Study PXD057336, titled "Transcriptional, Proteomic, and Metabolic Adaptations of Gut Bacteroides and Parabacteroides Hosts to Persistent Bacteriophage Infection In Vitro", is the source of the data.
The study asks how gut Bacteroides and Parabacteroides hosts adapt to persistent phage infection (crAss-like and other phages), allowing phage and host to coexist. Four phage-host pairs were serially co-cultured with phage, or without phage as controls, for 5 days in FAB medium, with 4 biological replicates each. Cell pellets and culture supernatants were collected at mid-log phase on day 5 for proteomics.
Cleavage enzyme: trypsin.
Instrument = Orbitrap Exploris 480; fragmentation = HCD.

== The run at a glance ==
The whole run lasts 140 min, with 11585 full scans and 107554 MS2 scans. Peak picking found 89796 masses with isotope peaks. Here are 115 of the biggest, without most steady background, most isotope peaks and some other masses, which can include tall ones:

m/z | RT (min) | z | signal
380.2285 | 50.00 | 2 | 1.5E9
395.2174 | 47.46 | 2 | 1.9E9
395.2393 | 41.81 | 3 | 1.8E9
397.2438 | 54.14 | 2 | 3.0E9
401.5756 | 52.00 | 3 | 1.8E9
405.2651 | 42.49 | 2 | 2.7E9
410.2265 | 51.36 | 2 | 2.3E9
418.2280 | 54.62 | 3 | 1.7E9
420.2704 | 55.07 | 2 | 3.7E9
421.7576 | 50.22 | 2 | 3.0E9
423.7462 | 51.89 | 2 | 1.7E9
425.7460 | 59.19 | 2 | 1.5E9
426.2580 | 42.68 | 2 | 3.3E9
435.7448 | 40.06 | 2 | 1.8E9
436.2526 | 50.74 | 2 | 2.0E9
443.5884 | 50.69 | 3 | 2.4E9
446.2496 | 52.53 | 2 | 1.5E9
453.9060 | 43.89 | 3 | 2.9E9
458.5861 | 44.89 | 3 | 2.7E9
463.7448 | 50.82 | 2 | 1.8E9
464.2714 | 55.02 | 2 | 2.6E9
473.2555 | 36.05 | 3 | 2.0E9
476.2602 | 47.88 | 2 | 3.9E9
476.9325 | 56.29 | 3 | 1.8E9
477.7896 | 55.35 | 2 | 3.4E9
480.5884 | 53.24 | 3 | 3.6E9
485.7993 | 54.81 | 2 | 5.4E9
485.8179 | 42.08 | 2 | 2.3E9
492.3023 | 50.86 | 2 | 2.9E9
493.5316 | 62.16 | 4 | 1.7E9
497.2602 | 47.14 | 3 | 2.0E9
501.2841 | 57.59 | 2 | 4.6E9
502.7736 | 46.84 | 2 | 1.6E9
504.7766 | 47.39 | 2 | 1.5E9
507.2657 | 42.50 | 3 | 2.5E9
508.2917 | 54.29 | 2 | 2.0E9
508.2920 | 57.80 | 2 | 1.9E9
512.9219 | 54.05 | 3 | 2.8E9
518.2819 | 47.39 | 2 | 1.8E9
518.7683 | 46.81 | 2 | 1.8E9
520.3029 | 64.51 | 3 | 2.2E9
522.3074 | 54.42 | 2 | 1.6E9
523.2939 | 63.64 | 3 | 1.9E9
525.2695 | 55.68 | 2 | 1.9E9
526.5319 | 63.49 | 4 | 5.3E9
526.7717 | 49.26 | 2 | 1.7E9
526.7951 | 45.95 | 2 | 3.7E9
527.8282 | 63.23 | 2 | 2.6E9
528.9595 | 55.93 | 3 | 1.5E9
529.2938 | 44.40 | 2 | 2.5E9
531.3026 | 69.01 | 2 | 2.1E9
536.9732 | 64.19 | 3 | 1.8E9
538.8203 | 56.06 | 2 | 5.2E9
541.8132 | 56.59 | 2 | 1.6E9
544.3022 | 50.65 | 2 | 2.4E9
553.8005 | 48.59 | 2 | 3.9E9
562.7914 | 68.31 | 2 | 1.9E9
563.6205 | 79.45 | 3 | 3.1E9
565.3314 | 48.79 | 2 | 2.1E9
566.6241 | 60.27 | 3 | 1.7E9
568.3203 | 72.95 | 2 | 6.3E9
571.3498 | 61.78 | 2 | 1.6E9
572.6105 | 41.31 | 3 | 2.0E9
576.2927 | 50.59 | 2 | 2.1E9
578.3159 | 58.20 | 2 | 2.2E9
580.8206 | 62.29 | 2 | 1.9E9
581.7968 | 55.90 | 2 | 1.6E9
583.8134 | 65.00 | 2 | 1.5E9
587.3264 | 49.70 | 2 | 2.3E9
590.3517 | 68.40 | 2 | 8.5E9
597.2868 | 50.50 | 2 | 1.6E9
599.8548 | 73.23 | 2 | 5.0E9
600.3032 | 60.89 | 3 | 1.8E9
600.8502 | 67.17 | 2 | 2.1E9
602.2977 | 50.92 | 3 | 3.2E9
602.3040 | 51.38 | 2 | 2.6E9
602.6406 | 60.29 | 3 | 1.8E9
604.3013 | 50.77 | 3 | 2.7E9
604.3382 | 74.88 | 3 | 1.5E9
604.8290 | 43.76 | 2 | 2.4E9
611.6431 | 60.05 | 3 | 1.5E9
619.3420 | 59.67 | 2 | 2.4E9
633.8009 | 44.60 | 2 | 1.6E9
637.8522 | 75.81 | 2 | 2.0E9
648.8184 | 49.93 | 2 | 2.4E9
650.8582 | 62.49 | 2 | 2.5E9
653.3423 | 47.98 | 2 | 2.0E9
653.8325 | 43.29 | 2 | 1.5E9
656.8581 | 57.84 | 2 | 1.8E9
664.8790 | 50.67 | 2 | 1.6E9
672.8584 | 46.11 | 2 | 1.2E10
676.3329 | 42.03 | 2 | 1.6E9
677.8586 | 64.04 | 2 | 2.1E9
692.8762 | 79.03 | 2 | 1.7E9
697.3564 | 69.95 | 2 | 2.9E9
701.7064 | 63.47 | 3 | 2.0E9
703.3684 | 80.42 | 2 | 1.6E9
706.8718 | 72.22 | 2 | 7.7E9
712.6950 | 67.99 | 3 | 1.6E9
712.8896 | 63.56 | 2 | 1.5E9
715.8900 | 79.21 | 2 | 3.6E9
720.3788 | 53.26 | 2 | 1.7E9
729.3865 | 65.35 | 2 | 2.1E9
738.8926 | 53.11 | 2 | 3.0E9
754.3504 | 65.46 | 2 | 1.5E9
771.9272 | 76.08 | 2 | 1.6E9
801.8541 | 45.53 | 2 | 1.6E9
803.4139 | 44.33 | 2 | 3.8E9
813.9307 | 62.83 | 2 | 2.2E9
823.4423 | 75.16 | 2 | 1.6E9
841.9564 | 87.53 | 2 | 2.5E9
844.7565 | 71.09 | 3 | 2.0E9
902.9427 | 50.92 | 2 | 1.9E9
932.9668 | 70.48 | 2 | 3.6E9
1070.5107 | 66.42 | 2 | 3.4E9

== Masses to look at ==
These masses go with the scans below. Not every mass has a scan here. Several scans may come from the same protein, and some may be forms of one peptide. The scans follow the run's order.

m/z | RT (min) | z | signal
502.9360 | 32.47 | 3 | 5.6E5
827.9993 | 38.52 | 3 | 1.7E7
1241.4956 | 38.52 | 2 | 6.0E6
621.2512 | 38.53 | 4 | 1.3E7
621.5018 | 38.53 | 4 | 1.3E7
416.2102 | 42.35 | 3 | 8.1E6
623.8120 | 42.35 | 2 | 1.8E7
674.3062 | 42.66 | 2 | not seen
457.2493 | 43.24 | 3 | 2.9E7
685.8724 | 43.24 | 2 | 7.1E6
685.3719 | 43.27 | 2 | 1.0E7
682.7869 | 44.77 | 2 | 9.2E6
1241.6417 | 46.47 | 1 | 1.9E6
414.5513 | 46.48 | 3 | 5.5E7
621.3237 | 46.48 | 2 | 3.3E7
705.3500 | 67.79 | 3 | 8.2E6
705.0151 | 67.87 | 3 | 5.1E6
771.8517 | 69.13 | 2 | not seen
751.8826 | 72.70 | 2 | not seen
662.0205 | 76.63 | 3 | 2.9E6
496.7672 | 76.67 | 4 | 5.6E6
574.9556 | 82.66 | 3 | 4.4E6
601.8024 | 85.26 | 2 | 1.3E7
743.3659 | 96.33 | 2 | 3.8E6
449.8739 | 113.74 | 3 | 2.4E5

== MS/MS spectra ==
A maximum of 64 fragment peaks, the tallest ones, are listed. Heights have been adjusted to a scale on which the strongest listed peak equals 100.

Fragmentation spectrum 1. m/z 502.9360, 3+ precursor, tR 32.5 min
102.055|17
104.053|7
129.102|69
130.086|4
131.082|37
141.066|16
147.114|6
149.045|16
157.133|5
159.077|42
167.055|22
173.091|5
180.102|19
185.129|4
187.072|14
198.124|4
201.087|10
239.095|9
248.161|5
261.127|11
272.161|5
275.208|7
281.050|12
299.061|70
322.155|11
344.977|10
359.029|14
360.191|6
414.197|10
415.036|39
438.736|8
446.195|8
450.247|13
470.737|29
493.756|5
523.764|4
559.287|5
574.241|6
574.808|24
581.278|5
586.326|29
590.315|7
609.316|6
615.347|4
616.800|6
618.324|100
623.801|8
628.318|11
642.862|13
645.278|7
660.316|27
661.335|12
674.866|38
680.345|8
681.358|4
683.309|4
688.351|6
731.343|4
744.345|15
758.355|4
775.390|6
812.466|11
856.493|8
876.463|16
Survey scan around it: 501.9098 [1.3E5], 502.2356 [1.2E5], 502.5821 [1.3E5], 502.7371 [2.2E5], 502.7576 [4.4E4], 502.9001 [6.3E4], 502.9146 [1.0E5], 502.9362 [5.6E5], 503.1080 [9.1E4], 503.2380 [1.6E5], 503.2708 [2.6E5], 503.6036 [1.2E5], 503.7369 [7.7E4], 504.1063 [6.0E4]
Annotated peaks:
147.114  y1 +K
248.161  y2 +T
680.345  y5 +M[+15.9949]RE
876.463  y7 +PV
438.736  y7^2
574.808  y10^2 +GSK
618.324  y11^2 +S
674.866  y12^2 +I
450.247  y12^3
159.077  b2 +SA
272.161  b3 +I
129.102  y1-18
130.086  y1-17
180.102  y3-18^2
812.466  y7-64
586.326  y11-64^2
609.316  y11-18^2
141.066  b2-18
131.082  a2
360.191  int(SGSK)
102.055  E immonium
104.053  M immonium
Possible peptides: {"SAISGSKPVM[+15.9949]RETK": "99%"}

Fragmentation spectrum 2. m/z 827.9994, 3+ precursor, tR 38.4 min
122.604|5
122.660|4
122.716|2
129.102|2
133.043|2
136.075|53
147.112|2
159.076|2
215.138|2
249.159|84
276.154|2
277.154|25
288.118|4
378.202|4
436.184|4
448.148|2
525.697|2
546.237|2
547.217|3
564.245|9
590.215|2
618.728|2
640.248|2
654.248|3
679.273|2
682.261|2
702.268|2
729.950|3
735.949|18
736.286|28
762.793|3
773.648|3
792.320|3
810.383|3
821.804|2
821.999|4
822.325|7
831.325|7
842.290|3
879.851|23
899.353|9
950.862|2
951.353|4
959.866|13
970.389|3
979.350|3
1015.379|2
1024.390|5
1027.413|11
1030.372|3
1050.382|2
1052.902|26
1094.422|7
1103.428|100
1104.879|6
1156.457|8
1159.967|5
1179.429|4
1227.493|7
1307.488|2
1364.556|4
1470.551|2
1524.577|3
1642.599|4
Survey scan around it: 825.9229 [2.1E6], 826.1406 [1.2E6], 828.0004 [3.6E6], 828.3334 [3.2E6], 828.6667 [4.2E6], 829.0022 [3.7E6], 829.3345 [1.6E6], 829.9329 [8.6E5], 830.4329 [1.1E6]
Annotated peaks:
147.112  y1 +K
276.154  y2 +E
436.184  y3 +C[+57.0215]
564.245  y4 +Q
679.273  y5 +D
736.286  y6 +G
899.353  y7 +Y
970.389  y8 +A
1027.413  y9 +G
1156.457  y10 +E
1227.493  y11 +A
1364.556  y12 +H
1524.577  y13 +C[+57.0215]
762.793  y13^2
831.325  y14^2 +H
879.851  y15^2 +P
1024.390  y17^2 +EC[+57.0215]
1052.902  y18^2 +G
702.268  y18^3
1103.428  y19^2 +T
735.949  y19^3
1159.967  y20^2 +I
773.648  y20^3
277.154  b2 +YI
378.202  b3 +T
792.320  b14^2
959.866  b17^2 +YGD
129.102  y1-18
546.237  y4-18
547.217  y4-17
951.353  y16-17^2
1094.422  y19-18^2
950.862  b17-18^2
1015.379  b18-17^2
249.159  a2
821.999  parent-18^3
822.325  parent-17^3
159.076  int(TG)
215.138  int(IT)
288.118  int(TGE)
448.148  int(TGEC[+57.0215])
133.043  C(cam) immonium
136.075  Y immonium
Possible peptides: {"YITGEC[+57.0215]PHC[+57.0215]HAEGAYGDQC[+57.0215]EK": "99%"}

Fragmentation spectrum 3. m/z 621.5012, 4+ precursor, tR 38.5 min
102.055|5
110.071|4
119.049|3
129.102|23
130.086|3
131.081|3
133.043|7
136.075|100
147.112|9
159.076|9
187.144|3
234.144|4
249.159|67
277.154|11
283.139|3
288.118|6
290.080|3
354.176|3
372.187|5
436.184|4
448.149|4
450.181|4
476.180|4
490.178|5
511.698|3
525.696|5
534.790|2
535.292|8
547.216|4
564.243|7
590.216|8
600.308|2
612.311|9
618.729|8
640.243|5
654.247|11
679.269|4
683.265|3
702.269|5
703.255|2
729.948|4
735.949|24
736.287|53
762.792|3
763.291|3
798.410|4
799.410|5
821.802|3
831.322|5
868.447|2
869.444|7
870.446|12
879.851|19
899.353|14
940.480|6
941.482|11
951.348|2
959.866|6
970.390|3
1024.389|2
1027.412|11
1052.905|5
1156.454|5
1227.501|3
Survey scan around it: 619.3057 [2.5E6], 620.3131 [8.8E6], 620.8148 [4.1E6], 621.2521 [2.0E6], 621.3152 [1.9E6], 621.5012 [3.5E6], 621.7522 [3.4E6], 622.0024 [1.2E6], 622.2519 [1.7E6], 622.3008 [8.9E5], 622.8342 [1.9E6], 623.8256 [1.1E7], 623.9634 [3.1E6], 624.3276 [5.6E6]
Annotated peaks:
147.112  y1 +K
436.184  y3 +C[+57.0215]E
564.243  y4 +Q
679.269  y5 +D
736.287  y6 +G
899.353  y7 +Y
450.181  y7^2
970.390  y8 +A
1027.412  y9 +G
1156.454  y10 +E
1227.501  y11 +A
762.792  y13^2 +C[+57.0215]H
831.322  y14^2 +H
879.851  y15^2 +P
1024.389  y17^2 +EC[+57.0215]
683.265  y17^3
1052.905  y18^2 +G
702.269  y18^3
735.949  y19^3 +T
277.154  b2 +YI
959.866  b17^2
129.102  y1-18
130.086  y1-17
547.216  y4-17
951.348  y16-17^2
249.159  a2
131.081  int(TG-28)
159.076  int(TG)
288.118  int(TGE)
290.080  int(EC[+57.0215])
448.149  int(TGEC[+57.0215])
102.055  E immonium
110.071  H immonium
133.043  C(cam) immonium
136.075  Y immonium
763.291  y13^2 isotope
Possible peptides: {"YITGEC[+57.0215]PHC[+57.0215]HAEGAYGDQC[+57.0215]EK isolated at M+1": "99%"}

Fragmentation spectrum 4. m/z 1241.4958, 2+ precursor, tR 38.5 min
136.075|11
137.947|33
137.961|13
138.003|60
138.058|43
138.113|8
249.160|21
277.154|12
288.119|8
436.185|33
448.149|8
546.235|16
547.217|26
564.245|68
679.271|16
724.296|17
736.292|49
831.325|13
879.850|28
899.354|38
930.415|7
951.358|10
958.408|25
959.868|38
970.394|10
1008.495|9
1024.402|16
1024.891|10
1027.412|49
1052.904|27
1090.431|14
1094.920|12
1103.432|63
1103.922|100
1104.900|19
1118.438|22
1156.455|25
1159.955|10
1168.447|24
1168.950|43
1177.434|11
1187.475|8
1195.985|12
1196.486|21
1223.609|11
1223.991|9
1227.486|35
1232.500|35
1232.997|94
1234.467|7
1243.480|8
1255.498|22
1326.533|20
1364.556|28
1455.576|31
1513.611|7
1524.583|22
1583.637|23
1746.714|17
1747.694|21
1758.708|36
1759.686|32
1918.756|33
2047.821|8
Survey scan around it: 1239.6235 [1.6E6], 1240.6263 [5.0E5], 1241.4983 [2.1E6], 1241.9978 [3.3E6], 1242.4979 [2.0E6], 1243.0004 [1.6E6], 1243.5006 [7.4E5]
Same neutral mass as scan 2, in a different charge state and at about the same time. The peaks in common include scan 2's y11, y12, y13, y14^2, y15^2, y18^2, y19^2 and y20^2.
Annotated peaks:
436.185  y3 +C[+57.0215]EK
564.245  y4 +Q
679.271  y5 +D
736.292  y6 +G
899.354  y7 +Y
970.394  y8 +A
1027.412  y9 +G
1156.455  y10 +E
1227.486  y11 +A
1364.556  y12 +H
1524.583  y13 +C[+57.0215]
831.325  y14^2 +H
1758.708  y15 +P
879.850  y15^2
1052.904  y18^2 +GEC[+57.0215]
1103.432  y19^2 +T
1159.955  y20^2 +I
277.154  b2 +YI
724.296  b6
958.408  b8 +PH
1118.438  b9 +C[+57.0215]
1255.498  b10 +H
1326.533  b11 +A
1455.576  b12 +E
1583.637  b14 +GA
1746.714  b15 +Y
1918.756  b17 +GD
959.868  b17^2
1103.922  b19^2 +QC[+57.0215]
1168.447  b20^2 +E
546.235  y4-18
547.217  y4-17
951.358  y16-17^2
1094.920  b19-18^2
249.160  a2
930.415  a8
1232.500  parent-18^2
288.119  int(TGE)
448.149  int(TGEC[+57.0215])
136.075  Y immonium
1168.950  b20^2 isotope
1232.997  parent-18^2 isotope
Possible peptides: {"YITGEC[+57.0215]PHC[+57.0215]HAEGAYGDQC[+57.0215]EK": "99%"}

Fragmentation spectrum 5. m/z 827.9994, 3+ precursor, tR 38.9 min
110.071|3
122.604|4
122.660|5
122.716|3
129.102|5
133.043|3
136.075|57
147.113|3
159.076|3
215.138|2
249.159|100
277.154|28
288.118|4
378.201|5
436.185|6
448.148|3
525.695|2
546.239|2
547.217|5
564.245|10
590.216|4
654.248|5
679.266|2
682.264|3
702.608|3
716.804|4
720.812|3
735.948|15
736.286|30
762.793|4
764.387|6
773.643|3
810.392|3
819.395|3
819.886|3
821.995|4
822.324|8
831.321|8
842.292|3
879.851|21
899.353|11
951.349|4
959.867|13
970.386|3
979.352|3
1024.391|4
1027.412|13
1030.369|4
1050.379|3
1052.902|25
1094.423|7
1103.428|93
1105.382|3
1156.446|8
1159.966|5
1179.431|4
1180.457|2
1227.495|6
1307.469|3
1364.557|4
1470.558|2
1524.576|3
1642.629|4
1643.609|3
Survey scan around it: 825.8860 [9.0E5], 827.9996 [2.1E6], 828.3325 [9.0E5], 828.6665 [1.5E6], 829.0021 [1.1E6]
Same precursor as scan 2 and at about the same time. Recurring here: that scan's y14^2, y15^2, y17^2, y18^2, y19^2, y19^3, y20^2 and y20^3.
Annotated peaks:
147.113  y1 +K
436.185  y3 +C[+57.0215]E
564.245  y4 +Q
679.266  y5 +D
736.286  y6 +G
899.353  y7 +Y
970.386  y8 +A
1027.412  y9 +G
1156.446  y10 +E
1227.495  y11 +A
1364.557  y12 +H
1524.576  y13 +C[+57.0215]
762.793  y13^2
831.321  y14^2 +H
879.851  y15^2 +P
1024.391  y17^2 +EC[+57.0215]
1052.902  y18^2 +G
1103.428  y19^2 +T
735.948  y19^3
1159.966  y20^2 +I
773.643  y20^3
277.154  b2 +YI
378.201  b3 +T
959.867  b17^2
129.102  y1-18
546.239  y4-18
547.217  y4-17
1643.609  y14-18
951.349  y16-17^2
1094.423  y19-18^2
249.159  a2
821.995  parent-18^3
822.324  parent-17^3
159.076  int(TG)
215.138  int(IT)
288.118  int(TGE)
448.148  int(TGEC[+57.0215])
110.071  H immonium
133.043  C(cam) immonium
136.075  Y immonium
Possible peptides: {"YITGEC[+57.0215]PHC[+57.0215]HAEGAYGDQC[+57.0215]EK": "99%"}

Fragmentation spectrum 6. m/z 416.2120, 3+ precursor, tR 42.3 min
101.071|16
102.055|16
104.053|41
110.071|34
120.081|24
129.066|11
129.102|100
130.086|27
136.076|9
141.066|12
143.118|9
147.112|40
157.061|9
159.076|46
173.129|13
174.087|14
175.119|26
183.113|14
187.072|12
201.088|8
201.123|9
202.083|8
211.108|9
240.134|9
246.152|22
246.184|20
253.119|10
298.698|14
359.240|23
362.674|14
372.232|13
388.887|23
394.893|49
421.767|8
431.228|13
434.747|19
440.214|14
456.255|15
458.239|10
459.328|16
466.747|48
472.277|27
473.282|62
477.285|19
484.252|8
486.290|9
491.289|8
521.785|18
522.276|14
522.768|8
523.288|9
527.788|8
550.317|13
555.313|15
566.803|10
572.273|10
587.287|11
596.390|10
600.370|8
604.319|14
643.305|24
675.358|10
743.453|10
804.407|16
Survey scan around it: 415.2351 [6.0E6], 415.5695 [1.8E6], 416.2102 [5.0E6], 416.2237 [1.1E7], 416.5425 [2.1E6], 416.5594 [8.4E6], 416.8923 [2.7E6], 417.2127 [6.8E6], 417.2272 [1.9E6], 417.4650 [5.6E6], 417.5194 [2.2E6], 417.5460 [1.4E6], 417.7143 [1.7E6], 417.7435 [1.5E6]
Annotated peaks:
175.119  y1 +R
246.152  y2 +A
359.240  y3 +L
473.282  y4 +N
604.319  y5 +M
675.358  y6 +A
804.407  y7 +E
466.747  y8^2 +K
187.072  b2 +DA
572.273  b5 +QKE
643.305  b6 +A
456.255  y4-17
587.287  y5-17
458.239  y8-17^2
521.785  y9-18^2
522.276  y9-17^2
159.076  a2
101.071  Q immonium
102.055  E immonium
104.053  M immonium
Possible peptides: {"DAQKEAMNLAR": "99%"}

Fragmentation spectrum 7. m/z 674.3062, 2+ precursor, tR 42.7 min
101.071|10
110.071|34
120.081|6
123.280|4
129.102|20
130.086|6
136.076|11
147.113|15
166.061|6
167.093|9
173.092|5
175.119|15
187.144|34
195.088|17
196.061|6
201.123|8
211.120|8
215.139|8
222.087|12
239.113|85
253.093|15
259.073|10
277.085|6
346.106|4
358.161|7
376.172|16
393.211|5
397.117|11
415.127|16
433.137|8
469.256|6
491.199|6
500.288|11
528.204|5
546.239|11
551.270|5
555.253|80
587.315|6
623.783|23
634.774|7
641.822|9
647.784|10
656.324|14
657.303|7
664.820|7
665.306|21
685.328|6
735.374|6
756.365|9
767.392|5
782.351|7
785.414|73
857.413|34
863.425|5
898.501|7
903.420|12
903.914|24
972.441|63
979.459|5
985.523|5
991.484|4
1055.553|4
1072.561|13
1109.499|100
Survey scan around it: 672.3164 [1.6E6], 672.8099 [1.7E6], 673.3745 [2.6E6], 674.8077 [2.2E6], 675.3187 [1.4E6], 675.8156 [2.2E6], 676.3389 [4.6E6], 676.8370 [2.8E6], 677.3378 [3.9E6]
Annotated peaks:
175.119  y1 +R
469.256  y3 +FF
685.328  y5 +SE
756.365  y6 +A
857.413  y7 +T
972.441  y8 +D
1109.499  y9 +H
555.253  y9^2
623.783  y10^2 +H
239.113  b2 +TH
376.172  b3 +H
491.199  b4 +D
358.161  b3-18
211.120  a2
665.306  parent-18^2
173.092  int(TA)
253.093  int(HD)
110.071  H immonium
120.081  F immonium
Possible peptides: {"THHDTASEFFR": "99%"}

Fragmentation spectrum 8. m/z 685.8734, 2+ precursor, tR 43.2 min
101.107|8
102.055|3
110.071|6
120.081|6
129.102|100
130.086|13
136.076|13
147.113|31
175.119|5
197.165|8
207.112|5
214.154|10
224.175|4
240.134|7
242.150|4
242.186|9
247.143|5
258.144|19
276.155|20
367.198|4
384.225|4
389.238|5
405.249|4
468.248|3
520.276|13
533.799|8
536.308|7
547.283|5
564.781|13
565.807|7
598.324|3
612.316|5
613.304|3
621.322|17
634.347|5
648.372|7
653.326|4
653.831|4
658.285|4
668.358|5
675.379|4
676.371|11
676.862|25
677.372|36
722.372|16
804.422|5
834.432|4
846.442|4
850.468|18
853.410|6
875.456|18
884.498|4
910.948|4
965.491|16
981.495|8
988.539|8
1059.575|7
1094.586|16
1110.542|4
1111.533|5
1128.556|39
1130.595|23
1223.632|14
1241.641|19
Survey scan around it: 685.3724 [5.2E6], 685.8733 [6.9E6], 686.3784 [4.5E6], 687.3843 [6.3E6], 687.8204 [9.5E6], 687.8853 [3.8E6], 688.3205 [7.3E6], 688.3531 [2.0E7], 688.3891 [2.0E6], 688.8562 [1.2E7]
Annotated peaks:
147.113  y1 +K
276.155  y2 +E
389.238  y3 +I
536.308  y4 +F
722.372  y6 +GE
850.468  y7 +K
965.491  y8 +D
1128.556  y9 +Y
564.781  y9^2
1241.641  y10 +L
621.322  y10^2
242.186  b2 +KL
405.249  b3 +Y
520.276  b4 +D
648.372  b5 +K
834.432  b7 +GE
981.495  b8 +F
1094.586  b9 +I
1223.632  b10 +E
612.316  b10^2
129.102  y1-18
130.086  y1-17
258.144  y2-18
1110.542  y9-18
1111.533  y9-17
224.175  b2-18
101.107  a1
676.371  parent-18^2
676.862  parent-17^2
102.055  E immonium
120.081  F immonium
136.076  Y immonium
Possible peptides: {"KLYDKGEFIEK isolated at M+1": "99%"}

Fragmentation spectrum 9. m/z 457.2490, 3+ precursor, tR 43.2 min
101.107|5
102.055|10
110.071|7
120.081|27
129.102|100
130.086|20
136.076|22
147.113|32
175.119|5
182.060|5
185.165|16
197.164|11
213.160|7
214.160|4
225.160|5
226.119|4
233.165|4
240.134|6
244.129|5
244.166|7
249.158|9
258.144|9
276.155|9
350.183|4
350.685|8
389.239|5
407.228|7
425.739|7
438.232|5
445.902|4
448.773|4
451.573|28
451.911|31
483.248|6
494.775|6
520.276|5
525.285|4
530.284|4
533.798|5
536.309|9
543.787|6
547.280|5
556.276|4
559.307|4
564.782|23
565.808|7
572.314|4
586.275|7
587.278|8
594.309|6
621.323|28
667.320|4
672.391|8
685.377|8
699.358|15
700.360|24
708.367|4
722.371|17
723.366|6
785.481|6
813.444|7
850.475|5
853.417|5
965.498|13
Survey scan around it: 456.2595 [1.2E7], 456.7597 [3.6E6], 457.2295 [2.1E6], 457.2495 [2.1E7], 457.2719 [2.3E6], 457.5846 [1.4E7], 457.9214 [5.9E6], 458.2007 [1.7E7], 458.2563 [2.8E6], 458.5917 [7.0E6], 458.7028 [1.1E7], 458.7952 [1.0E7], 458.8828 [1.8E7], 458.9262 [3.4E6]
Annotated peaks:
147.113  y1 +K
276.155  y2 +E
389.239  y3 +I
536.309  y4 +F
722.371  y6 +GE
425.739  y7^2 +K
965.498  y8 +D
483.248  y8^2
564.782  y9^2 +Y
621.323  y10^2 +L
520.276  b4
129.102  y1-18
130.086  y1-17
258.144  y2-18
225.160  b2-17
101.107  a1
451.573  parent-17^3
244.129  int(DK)
102.055  E immonium
120.081  F immonium
136.076  Y immonium
451.911  parent-17^3 isotope
Possible peptides: {"KLYDKGEFIEK": "99%"}

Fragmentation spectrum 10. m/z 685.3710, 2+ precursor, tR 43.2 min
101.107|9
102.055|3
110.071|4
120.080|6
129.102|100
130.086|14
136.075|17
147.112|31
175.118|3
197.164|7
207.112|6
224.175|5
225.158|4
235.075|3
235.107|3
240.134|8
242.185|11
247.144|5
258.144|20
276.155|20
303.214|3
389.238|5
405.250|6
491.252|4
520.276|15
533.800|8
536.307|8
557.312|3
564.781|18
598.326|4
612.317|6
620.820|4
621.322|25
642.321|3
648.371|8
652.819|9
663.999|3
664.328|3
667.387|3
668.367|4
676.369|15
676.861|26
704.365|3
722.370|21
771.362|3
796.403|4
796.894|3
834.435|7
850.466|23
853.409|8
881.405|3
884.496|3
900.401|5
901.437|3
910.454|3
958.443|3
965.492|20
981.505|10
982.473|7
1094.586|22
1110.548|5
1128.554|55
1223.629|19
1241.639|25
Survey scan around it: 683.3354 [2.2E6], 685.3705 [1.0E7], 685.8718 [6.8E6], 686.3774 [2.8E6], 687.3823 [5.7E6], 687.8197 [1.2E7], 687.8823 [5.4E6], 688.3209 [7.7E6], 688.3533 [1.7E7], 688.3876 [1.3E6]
Same neutral mass as scan 9, in a different charge state and at about the same time. Recurring here: scan 9's y1, y2, y3, y4, y6, y8, y9^2 and y10^2.
Annotated peaks:
147.112  y1 +K
276.155  y2 +E
389.238  y3 +I
536.307  y4 +F
722.370  y6 +GE
850.466  y7 +K
965.492  y8 +D
1128.554  y9 +Y
564.781  y9^2
1241.639  y10 +L
621.322  y10^2
242.185  b2 +KL
405.250  b3 +Y
520.276  b4 +D
648.371  b5 +K
834.435  b7 +GE
981.505  b8 +F
491.252  b8^2
1094.586  b9 +I
1223.629  b10 +E
612.317  b10^2
129.102  y1-18
130.086  y1-17
258.144  y2-18
704.365  y6-18
1110.548  y9-18
224.175  b2-18
225.158  b2-17
101.107  a1
676.369  parent-18^2
676.861  parent-17^2
102.055  E immonium
120.080  F immonium
136.075  Y immonium
Possible peptides: {"KLYDKGEFIEK": "99%"}

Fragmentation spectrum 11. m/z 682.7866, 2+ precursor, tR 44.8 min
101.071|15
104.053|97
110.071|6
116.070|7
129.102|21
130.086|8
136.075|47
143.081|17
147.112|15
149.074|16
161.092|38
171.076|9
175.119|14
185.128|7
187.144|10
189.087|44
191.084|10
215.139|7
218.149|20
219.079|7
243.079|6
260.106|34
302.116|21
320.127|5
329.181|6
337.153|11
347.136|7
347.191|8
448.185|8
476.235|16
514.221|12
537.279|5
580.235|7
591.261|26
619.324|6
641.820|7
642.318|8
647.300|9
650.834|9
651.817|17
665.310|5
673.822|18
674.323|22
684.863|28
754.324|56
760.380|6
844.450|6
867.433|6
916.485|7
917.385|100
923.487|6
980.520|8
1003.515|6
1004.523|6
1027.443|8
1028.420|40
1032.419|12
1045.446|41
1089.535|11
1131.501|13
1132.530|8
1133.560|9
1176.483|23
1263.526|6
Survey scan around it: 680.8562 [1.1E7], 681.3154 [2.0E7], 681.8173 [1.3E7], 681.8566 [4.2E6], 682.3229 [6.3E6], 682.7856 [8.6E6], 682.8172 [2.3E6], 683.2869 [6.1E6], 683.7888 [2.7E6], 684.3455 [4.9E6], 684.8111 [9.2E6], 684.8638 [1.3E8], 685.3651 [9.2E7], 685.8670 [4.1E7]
Annotated peaks:
147.112  y1 +K
218.149  y2 +A
347.191  y3 +E
476.235  y4 +E
591.261  y5 +D
754.324  y6 +Y
917.385  y7 +Y
1045.446  y8 +Q
1176.483  y9 +M
1263.526  y10 +S
189.087  b2 +TS
320.127  b3 +M
448.185  b4 +Q
129.102  y1-18
130.086  y1-17
329.181  y3-18
1027.443  y8-18
1028.420  y8-17
514.221  y8-18^2
580.235  y9-17^2
171.076  b2-18
302.116  b3-18
161.092  a2
191.084  int(SM-28)
219.079  int(SM)
260.106  int(MQ)
347.136  int(SMQ)
101.071  Q immonium
104.053  M immonium
136.075  Y immonium
Possible peptides: {"TSMQYYDEEAK": "99%"}

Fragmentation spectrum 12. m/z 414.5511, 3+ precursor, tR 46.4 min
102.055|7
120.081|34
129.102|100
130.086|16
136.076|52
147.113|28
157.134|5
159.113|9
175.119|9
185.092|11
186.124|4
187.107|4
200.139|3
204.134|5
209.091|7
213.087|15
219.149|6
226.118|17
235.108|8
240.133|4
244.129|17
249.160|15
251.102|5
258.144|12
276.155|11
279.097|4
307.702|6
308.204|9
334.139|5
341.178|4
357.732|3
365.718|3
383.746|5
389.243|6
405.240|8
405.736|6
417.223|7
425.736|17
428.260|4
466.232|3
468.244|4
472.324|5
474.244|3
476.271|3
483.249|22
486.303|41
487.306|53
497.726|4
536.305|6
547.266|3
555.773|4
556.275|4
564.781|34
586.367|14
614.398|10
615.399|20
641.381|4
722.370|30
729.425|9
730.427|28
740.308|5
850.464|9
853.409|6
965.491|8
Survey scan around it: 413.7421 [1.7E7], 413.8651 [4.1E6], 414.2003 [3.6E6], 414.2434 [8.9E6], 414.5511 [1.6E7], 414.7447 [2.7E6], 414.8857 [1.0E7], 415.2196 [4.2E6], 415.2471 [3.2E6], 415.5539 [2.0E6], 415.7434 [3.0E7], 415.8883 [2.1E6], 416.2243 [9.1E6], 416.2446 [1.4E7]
Against scan 9, this peptide measures about 128.09 Da lighter. Recurring here: scan 9's y2, y3, y4, y6, y7^2, y8, y8^2 and y9^2.
Annotated peaks:
147.113  y1 +K
276.155  y2 +E
389.243  y3 +I
536.305  y4 +F
722.370  y6 +GE
850.464  y7 +K
425.736  y7^2
965.491  y8 +D
483.249  y8^2
564.781  y9^2 +Y
853.409  b7
129.102  y1-18
130.086  y1-17
258.144  y2-18
417.223  y7-17^2
474.244  y8-18^2
555.773  y9-18^2
249.160  a2
334.139  int(GEF)
102.055  E immonium
120.081  F immonium
136.076  Y immonium
556.275  y9-18^2 isotope
Possible peptides: {"LYDKGEFIEK": "99%"}

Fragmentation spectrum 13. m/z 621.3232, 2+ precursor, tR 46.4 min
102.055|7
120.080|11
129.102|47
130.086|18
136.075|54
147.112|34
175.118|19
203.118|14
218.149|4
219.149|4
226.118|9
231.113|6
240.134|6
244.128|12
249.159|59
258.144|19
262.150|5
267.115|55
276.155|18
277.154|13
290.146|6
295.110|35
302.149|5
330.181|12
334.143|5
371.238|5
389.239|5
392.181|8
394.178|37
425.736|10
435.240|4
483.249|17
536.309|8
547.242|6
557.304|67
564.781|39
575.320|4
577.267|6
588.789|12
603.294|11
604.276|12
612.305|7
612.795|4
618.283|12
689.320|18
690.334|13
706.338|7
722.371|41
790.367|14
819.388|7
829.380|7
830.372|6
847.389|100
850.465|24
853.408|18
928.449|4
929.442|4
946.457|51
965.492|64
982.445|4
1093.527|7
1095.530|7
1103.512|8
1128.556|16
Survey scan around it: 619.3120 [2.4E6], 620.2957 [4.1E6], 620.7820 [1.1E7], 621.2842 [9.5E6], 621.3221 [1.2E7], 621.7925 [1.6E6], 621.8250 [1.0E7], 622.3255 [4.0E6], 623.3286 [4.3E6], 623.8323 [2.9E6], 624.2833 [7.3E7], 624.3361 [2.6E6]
The same neutral mass as scan 12, in a different charge state and at about the same time. Recurring here: scan 12's y3, y4, y6, y7, y7^2, y8, y8^2 and y9^2.
Annotated peaks:
147.112  y1 +K
276.155  y2 +E
389.239  y3 +I
536.309  y4 +F
722.371  y6 +GE
850.465  y7 +K
425.736  y7^2
965.492  y8 +D
483.249  y8^2
1128.556  y9 +Y
564.781  y9^2
277.154  b2 +LY
392.181  b3 +D
706.338  b6 +KGE
853.408  b7 +F
1095.530  b9 +IE
129.102  y1-18
130.086  y1-17
258.144  y2-18
249.159  a2
244.128  int(DK)
102.055  E immonium
120.080  F immonium
136.075  Y immonium
Possible peptides: {"LYDKGEFIEK": "99%"}
Likely also present: M[+15.9949]FVGTAAQEDR/2 at m/z 620.78, with y1 175.118, y2 290.146, b2 295.110, b3 394.178, y4 547.242, y5 618.283, y6 689.320, y7 790.367, y8 847.389, y9 946.457, y10 1093.527

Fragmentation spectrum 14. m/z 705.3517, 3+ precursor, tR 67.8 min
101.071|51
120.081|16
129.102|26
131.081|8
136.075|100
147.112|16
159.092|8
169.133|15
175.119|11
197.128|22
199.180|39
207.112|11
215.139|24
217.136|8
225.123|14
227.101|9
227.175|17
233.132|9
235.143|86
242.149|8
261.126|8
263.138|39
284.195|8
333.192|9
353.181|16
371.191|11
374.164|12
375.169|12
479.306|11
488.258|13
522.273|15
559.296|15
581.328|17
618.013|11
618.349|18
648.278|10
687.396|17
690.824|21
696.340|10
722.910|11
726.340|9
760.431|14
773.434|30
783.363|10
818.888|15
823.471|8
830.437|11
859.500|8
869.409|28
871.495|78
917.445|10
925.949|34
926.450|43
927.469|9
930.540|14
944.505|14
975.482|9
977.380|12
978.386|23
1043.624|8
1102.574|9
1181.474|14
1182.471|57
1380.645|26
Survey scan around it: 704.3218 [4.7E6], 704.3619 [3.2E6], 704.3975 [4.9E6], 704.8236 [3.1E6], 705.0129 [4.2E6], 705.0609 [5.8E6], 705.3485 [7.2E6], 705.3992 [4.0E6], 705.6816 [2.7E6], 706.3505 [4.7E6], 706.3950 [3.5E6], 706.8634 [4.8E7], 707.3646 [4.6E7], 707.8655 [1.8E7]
Annotated peaks:
147.112  y1 +K
333.192  y2 +W
696.340  y5 +DFT
1380.645  y11
690.824  y11^2
726.340  y12^2 +A
783.363  y13^2 +N
818.888  y14^2 +A
869.409  y15^2 +T
925.949  y16^2 +L
975.482  y17^2 +V
263.138  b2 +YV
830.437  b8
129.102  y1-18
917.445  y16-17^2
235.143  a2
120.081  F immonium
136.075  Y immonium
159.092  W immonium
926.450  y16^2 isotope
Possible peptides: {"YVLTANAPETKDNDFTWK isolated at M+1": "99%"}

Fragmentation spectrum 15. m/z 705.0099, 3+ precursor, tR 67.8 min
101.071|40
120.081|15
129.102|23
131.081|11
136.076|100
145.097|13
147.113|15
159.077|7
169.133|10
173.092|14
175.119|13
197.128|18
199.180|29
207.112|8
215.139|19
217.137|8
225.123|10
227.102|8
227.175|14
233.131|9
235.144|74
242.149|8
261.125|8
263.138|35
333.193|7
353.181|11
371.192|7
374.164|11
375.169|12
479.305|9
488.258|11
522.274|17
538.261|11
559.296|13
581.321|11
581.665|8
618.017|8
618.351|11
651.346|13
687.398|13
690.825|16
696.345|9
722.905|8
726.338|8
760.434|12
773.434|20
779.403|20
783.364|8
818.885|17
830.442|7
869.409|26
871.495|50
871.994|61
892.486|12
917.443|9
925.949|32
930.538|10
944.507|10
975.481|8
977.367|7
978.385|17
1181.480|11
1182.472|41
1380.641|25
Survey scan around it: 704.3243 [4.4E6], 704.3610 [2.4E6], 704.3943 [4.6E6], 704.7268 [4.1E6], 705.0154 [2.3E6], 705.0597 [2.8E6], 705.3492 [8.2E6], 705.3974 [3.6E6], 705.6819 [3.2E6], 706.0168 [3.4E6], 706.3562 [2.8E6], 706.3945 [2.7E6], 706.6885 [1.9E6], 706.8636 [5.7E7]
Annotated peaks:
147.113  y1 +K
333.193  y2 +W
1380.641  y11
690.825  y11^2
726.338  y12^2 +A
783.364  y13^2 +N
818.885  y14^2 +A
869.409  y15^2 +T
925.949  y16^2 +L
975.481  y17^2 +V
263.138  b2 +YV
830.442  b8
129.102  y1-18
917.443  y16-17^2
235.144  a2
120.081  F immonium
136.076  Y immonium
Possible peptides: {"YVLTANAPETKDNDFTWK": "99%"}
Likely also present: TALDKSYQDAQIQLAEYR/3 at m/z 705.02, with b2 173.092, y1 175.119, y4 538.261, y5 651.346, y6 779.403, y7 892.486

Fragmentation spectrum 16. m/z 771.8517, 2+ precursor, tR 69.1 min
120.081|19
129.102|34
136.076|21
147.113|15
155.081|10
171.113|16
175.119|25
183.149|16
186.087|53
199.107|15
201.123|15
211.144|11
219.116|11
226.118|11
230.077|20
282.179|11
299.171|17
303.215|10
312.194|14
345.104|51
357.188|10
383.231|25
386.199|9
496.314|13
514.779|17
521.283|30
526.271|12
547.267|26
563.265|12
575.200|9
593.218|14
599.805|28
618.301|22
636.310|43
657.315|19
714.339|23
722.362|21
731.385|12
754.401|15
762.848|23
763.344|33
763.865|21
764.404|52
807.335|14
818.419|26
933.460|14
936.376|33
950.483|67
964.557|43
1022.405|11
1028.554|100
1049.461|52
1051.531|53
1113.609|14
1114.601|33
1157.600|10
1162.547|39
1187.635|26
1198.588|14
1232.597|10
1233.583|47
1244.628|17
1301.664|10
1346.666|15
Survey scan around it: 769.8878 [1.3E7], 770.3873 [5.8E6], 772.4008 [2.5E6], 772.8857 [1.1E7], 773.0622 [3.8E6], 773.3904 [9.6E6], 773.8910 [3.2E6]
Annotated peaks:
175.119  y1 +R
521.283  y4 +FQA
636.310  y5 +D
764.404  y6 +K
950.483  y7 +W
1051.531  y8 +T
526.271  y8^2
599.805  y9^2 +F
657.315  y10^2 +D
714.339  y11^2 +N
230.077  b2 +DN
345.104  b3 +D
593.218  b5 +FT
357.188  y3-17
618.301  y5-18
933.460  y7-17
762.848  parent-18^2
763.344  parent-17^2
120.081  F immonium
Possible peptides: {"DNDFTWKDFQAR": "99%"}

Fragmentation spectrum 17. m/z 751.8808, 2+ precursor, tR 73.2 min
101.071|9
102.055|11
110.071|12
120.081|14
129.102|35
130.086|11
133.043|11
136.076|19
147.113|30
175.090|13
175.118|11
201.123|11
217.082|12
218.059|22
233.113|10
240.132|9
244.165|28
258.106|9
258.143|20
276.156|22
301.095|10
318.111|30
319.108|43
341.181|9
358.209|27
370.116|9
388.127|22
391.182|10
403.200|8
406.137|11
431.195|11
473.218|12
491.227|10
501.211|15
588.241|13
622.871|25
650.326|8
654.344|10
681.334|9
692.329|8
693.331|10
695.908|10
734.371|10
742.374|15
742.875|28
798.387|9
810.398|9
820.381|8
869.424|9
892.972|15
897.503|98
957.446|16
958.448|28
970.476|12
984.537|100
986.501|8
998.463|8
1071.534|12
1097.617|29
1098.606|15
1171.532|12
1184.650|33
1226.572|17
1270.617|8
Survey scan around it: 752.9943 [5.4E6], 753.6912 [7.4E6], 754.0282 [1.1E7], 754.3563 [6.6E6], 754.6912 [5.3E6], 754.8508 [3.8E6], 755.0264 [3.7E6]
Annotated peaks:
147.113  y1 +K
244.165  y2 +P
358.209  y3 +N
897.503  y8
984.537  y9 +S
1097.617  y10 +L
1184.650  y11 +S
218.059  b2 +C[+57.0215]G
319.108  b3 +T
406.137  b4 +S
129.102  y1-18
130.086  y1-17
341.181  y3-17
301.095  b3-18
388.127  b4-18
501.211  b5-18
588.241  b6-18
133.043  a1
742.875  parent-18^2
201.123  int(SL)
217.082  int(TD)
654.344  int(PTDLIN)
Possible peptides: {"C[+57.0215]GTSLSPTDLINPK": "99%"}

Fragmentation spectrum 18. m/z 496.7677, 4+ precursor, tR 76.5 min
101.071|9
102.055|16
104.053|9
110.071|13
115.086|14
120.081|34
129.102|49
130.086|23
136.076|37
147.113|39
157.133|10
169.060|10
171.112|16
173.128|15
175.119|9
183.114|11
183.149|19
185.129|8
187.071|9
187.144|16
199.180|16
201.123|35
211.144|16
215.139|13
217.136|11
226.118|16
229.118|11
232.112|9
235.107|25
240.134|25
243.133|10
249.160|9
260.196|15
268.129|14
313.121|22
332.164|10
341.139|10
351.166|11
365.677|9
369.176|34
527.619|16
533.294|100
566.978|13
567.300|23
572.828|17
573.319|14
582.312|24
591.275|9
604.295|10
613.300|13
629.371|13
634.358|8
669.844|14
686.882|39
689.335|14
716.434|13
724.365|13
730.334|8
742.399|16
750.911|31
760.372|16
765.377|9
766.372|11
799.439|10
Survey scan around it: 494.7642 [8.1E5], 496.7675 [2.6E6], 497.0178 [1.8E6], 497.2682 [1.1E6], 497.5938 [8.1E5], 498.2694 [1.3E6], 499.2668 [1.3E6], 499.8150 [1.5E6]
Annotated peaks:
147.113  y1 +K
260.196  y2 +I
187.144  y3^2 +L
572.828  y9^2
629.371  y10^2 +I
686.882  y11^2 +D
750.911  y12^2 +Q
799.439  y13^2 +P
533.294  y13^3
566.978  y14^3 +T
187.071  b2 +EG
129.102  y1-18
130.086  y1-17
742.399  y12-17^2
169.060  b2-18
268.129  b3-18
369.176  b4-18
102.055  a1
173.128  int(VT-28)
183.114  int(VT-18)
201.123  int(VT)
215.139  int(TL)
226.118  int(PQ)
229.118  int(DI)
101.071  Q immonium
110.071  H immonium
136.076  Y immonium
Possible peptides: {"EGVTPQDIVDRYHTLIK": "99%"}

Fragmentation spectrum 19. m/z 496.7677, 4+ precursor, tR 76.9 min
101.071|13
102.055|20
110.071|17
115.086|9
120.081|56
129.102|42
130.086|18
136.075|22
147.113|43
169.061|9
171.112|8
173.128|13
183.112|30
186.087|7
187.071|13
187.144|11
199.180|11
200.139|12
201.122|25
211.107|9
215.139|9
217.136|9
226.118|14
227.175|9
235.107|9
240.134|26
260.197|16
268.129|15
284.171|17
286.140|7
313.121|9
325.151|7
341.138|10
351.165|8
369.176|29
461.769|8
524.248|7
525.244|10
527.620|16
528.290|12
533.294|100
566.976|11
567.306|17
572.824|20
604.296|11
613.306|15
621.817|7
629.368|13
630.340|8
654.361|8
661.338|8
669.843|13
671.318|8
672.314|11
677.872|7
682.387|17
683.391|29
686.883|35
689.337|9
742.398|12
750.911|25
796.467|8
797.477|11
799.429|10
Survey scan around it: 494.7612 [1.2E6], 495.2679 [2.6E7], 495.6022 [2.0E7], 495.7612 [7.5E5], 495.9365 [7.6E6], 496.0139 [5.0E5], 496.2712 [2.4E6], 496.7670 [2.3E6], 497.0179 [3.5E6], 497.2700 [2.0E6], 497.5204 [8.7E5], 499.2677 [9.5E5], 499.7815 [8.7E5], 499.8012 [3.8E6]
The same precursor as scan 18 and at about the same time. Recurring here: scan 18's y3^2, y9^2, y10^2, y11^2, y12^2, y13^2, y13^3 and y14^3.
Annotated peaks:
147.113  y1 +K
260.197  y2 +I
187.144  y3^2 +L
572.824  y9^2
629.368  y10^2 +I
686.883  y11^2 +D
750.911  y12^2 +Q
799.429  y13^2 +P
533.294  y13^3
566.976  y14^3 +T
187.071  b2 +EG
286.140  b3 +V
129.102  y1-18
130.086  y1-17
677.872  y11-18^2
742.398  y12-17^2
169.061  b2-18
268.129  b3-18
369.176  b4-18
102.055  a1
173.128  int(VT-28)
183.112  int(VT-18)
199.180  int(LI-28)
201.122  int(VT)
215.139  int(TL)
226.118  int(PQ)
227.175  int(LI)
101.071  Q immonium
110.071  H immonium
136.075  Y immonium
567.306  y14^3 isotope
Possible peptides: {"EGVTPQDIVDRYHTLIK": "99%"}

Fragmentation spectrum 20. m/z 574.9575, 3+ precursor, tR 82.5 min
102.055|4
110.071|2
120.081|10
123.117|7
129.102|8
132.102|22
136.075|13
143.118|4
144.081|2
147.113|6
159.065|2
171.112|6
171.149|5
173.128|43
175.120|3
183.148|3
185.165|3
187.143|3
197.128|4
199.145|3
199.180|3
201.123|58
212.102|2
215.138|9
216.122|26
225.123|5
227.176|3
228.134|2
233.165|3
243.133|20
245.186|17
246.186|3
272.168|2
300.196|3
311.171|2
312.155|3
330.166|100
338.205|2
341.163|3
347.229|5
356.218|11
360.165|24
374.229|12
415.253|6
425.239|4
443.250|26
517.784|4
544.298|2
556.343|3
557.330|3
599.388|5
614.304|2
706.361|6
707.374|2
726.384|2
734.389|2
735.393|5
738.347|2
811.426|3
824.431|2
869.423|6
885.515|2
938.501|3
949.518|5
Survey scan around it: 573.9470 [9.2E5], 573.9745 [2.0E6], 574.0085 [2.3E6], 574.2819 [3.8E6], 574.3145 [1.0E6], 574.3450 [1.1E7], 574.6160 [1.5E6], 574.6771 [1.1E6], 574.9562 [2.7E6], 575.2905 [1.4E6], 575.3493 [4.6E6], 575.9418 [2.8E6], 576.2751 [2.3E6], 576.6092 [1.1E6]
Annotated peaks:
175.120  y1 +R
706.361  y6
869.423  y7 +Y
738.347  b7-17
102.055  E immonium
120.081  F immonium
136.075  Y immonium
Possible peptides: {"NNNELVAVYGNFVNR": "60%"}

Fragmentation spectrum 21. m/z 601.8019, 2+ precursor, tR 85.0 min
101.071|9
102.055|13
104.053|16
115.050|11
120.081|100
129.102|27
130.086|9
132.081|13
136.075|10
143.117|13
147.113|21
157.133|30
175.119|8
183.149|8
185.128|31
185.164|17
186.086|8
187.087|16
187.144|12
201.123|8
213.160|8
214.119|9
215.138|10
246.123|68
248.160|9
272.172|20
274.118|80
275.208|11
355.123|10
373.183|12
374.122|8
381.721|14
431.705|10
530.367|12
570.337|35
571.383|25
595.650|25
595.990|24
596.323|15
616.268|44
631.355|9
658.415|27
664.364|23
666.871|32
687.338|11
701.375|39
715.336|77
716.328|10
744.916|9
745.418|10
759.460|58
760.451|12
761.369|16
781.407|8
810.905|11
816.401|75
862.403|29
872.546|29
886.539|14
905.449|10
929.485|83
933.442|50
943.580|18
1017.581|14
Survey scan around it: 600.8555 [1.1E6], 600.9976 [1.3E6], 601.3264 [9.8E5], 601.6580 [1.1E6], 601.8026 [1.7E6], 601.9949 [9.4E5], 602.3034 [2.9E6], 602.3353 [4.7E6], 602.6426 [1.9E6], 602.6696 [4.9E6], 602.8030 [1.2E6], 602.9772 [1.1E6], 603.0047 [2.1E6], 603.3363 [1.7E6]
Annotated peaks:
175.119  y1 +R
272.172  y2 +P
570.337  y5 +GLQ
701.375  y6 +M
816.401  y7 +D
929.485  y8 +L
274.118  b2 +SW
246.123  a2
101.071  Q immonium
104.053  M immonium
Possible peptides: {"SWLDMGLQPR": "99%"}

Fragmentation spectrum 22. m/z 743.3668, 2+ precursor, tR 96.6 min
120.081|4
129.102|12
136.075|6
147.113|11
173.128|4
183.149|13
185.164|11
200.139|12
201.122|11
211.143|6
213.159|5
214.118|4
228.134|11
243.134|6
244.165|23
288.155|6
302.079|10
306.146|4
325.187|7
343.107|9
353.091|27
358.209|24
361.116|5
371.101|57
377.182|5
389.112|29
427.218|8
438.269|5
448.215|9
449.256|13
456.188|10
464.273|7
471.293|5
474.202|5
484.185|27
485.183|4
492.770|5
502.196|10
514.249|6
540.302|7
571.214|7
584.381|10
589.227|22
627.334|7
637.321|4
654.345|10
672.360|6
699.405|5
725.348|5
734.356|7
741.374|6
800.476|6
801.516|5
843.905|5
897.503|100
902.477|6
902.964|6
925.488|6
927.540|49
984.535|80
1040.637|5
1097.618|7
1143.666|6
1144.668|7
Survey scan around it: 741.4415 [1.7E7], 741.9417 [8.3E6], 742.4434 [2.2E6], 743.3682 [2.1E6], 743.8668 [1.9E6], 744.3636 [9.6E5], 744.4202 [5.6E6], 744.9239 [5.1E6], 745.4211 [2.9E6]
Relative to scan 17, the neutral mass is about 17.03 Da lighter. Recurring here: that scan's y1, y2, y3, y8, y9 and y10. Shifted by that mass: scan 17's b3 to 302.079, b4 to 389.112.
Annotated peaks:
147.113  y1 +K
244.165  y2 +P
358.209  y3 +N
471.293  y4 +I
584.381  y5 +L
699.405  y6 +D
897.503  y8 +PT
449.256  y8^2
984.535  y9 +S
492.770  y9^2
1097.618  y10 +L
302.079  b3 +C[+39.9949]GT
389.112  b4 +S
502.196  b5 +L
589.227  b6 +S
129.102  y1-18
540.302  y10-18^2
371.101  b4-18
484.185  b5-18
571.214  b6-18
361.116  a4
474.202  a5
734.356  parent-18^2
173.128  int(SL-28)
200.139  int(IN-28)
201.122  int(SL)
228.134  int(IN)
288.155  int(SLS)
325.187  int(INP)
427.218  int(PTDL)
438.269  int(LINP)
654.345  int(PTDLIN)
Possible peptides: {"C[+39.9949]GTSLSPTDLINPK": "70%"}

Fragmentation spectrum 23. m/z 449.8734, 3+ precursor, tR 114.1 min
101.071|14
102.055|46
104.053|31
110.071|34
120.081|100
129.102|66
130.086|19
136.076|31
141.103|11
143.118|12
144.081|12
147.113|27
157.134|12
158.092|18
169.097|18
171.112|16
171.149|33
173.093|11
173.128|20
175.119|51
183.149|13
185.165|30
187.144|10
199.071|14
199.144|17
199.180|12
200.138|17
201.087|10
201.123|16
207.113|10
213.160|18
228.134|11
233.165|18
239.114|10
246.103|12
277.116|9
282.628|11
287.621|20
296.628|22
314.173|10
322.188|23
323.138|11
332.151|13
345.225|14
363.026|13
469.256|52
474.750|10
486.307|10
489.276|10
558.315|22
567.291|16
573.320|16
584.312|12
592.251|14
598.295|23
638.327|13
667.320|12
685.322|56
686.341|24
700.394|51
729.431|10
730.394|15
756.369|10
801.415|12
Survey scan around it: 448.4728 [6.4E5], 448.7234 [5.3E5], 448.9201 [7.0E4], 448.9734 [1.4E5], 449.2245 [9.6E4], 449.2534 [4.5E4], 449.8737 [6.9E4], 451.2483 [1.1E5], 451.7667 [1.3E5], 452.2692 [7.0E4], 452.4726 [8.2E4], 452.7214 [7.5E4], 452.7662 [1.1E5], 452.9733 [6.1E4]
Same neutral mass as scan 7, in a different charge state, but 71 min later. Recurring here: scan 7's b2, y1, y3, y5 and y6.
Annotated peaks:
175.119  y1 +R
322.188  y2 +F
469.256  y3 +F
598.295  y4 +E
685.322  y5 +S
756.369  y6 +A
239.114  b2 +TH
246.103  b4^2 +HD
592.251  b5 +T
296.628  b5^2
332.151  b6^2 +A
158.092  y1-17
667.320  y5-18
287.621  b5-18^2
323.138  b6-18^2
102.055  E immonium
110.071  H immonium
120.081  F immonium
Possible peptides: {"THHDTASEFFR": "99%"}

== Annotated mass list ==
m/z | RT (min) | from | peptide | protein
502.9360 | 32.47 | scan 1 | SAISGSKPVM[+15.9949]RETK | metG
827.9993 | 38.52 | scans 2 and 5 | YITGEC[+57.0215]PHC[+57.0215]HAEGAYGDQC[+57.0215]EK | metG
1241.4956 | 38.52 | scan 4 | YITGEC[+57.0215]PHC[+57.0215]HAEGAYGDQC[+57.0215]EK | metG
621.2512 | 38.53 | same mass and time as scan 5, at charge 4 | YITGEC[+57.0215]PHC[+57.0215]HAEGAYGDQC[+57.0215]EK | metG
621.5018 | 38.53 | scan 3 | YITGEC[+57.0215]PHC[+57.0215]HAEGAYGDQC[+57.0215]EK isolated at M+1 | metG
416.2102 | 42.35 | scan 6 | DAQKEAMNLAR | metG
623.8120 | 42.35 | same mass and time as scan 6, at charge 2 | DAQKEAMNLAR | metG
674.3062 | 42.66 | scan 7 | THHDTASEFFR | metG
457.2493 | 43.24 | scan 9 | KLYDKGEFIEK | metG
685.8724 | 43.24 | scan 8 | KLYDKGEFIEK isolated at M+1 | metG
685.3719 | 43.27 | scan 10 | KLYDKGEFIEK | metG
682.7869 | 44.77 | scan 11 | TSMQYYDEEAK | metG
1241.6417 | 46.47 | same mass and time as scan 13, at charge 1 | LYDKGEFIEK | metG
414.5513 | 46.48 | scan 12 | LYDKGEFIEK | metG
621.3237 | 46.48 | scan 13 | LYDKGEFIEK | metG
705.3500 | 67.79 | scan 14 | YVLTANAPETKDNDFTWK isolated at M+1 | metG
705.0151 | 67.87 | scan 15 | YVLTANAPETKDNDFTWK | metG
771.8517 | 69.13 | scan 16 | DNDFTWKDFQAR | metG
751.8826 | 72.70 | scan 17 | C[+57.0215]GTSLSPTDLINPK | metG
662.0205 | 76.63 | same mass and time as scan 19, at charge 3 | EGVTPQDIVDRYHTLIK | metG
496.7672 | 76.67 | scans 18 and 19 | EGVTPQDIVDRYHTLIK | metG
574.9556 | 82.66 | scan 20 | NNNELVAVYGNFVNR (uncertain) | metG, if the peptide is right
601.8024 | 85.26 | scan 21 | SWLDMGLQPR | metG
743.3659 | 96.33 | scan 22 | C[+39.9949]GTSLSPTDLINPK (uncertain) | metG, if the peptide is right
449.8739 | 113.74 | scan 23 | THHDTASEFFR | metG

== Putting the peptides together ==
- Scans 1, 2, 3, 4, 5, 6, 7, 8, 9, 10, 11, 12, 13, 14, 15, 16, 17, 18, 19, 21 and 23: 12 peptides of Methionine--tRNA ligase (metG, A0AAQ0RR38, Bacteroides intestinalis). These scans cover residues 67-83, 103-135, 142-190, 224-233, 359-381 and 444-454 of its 679 residues. Scans 20 and 22 may belong here too.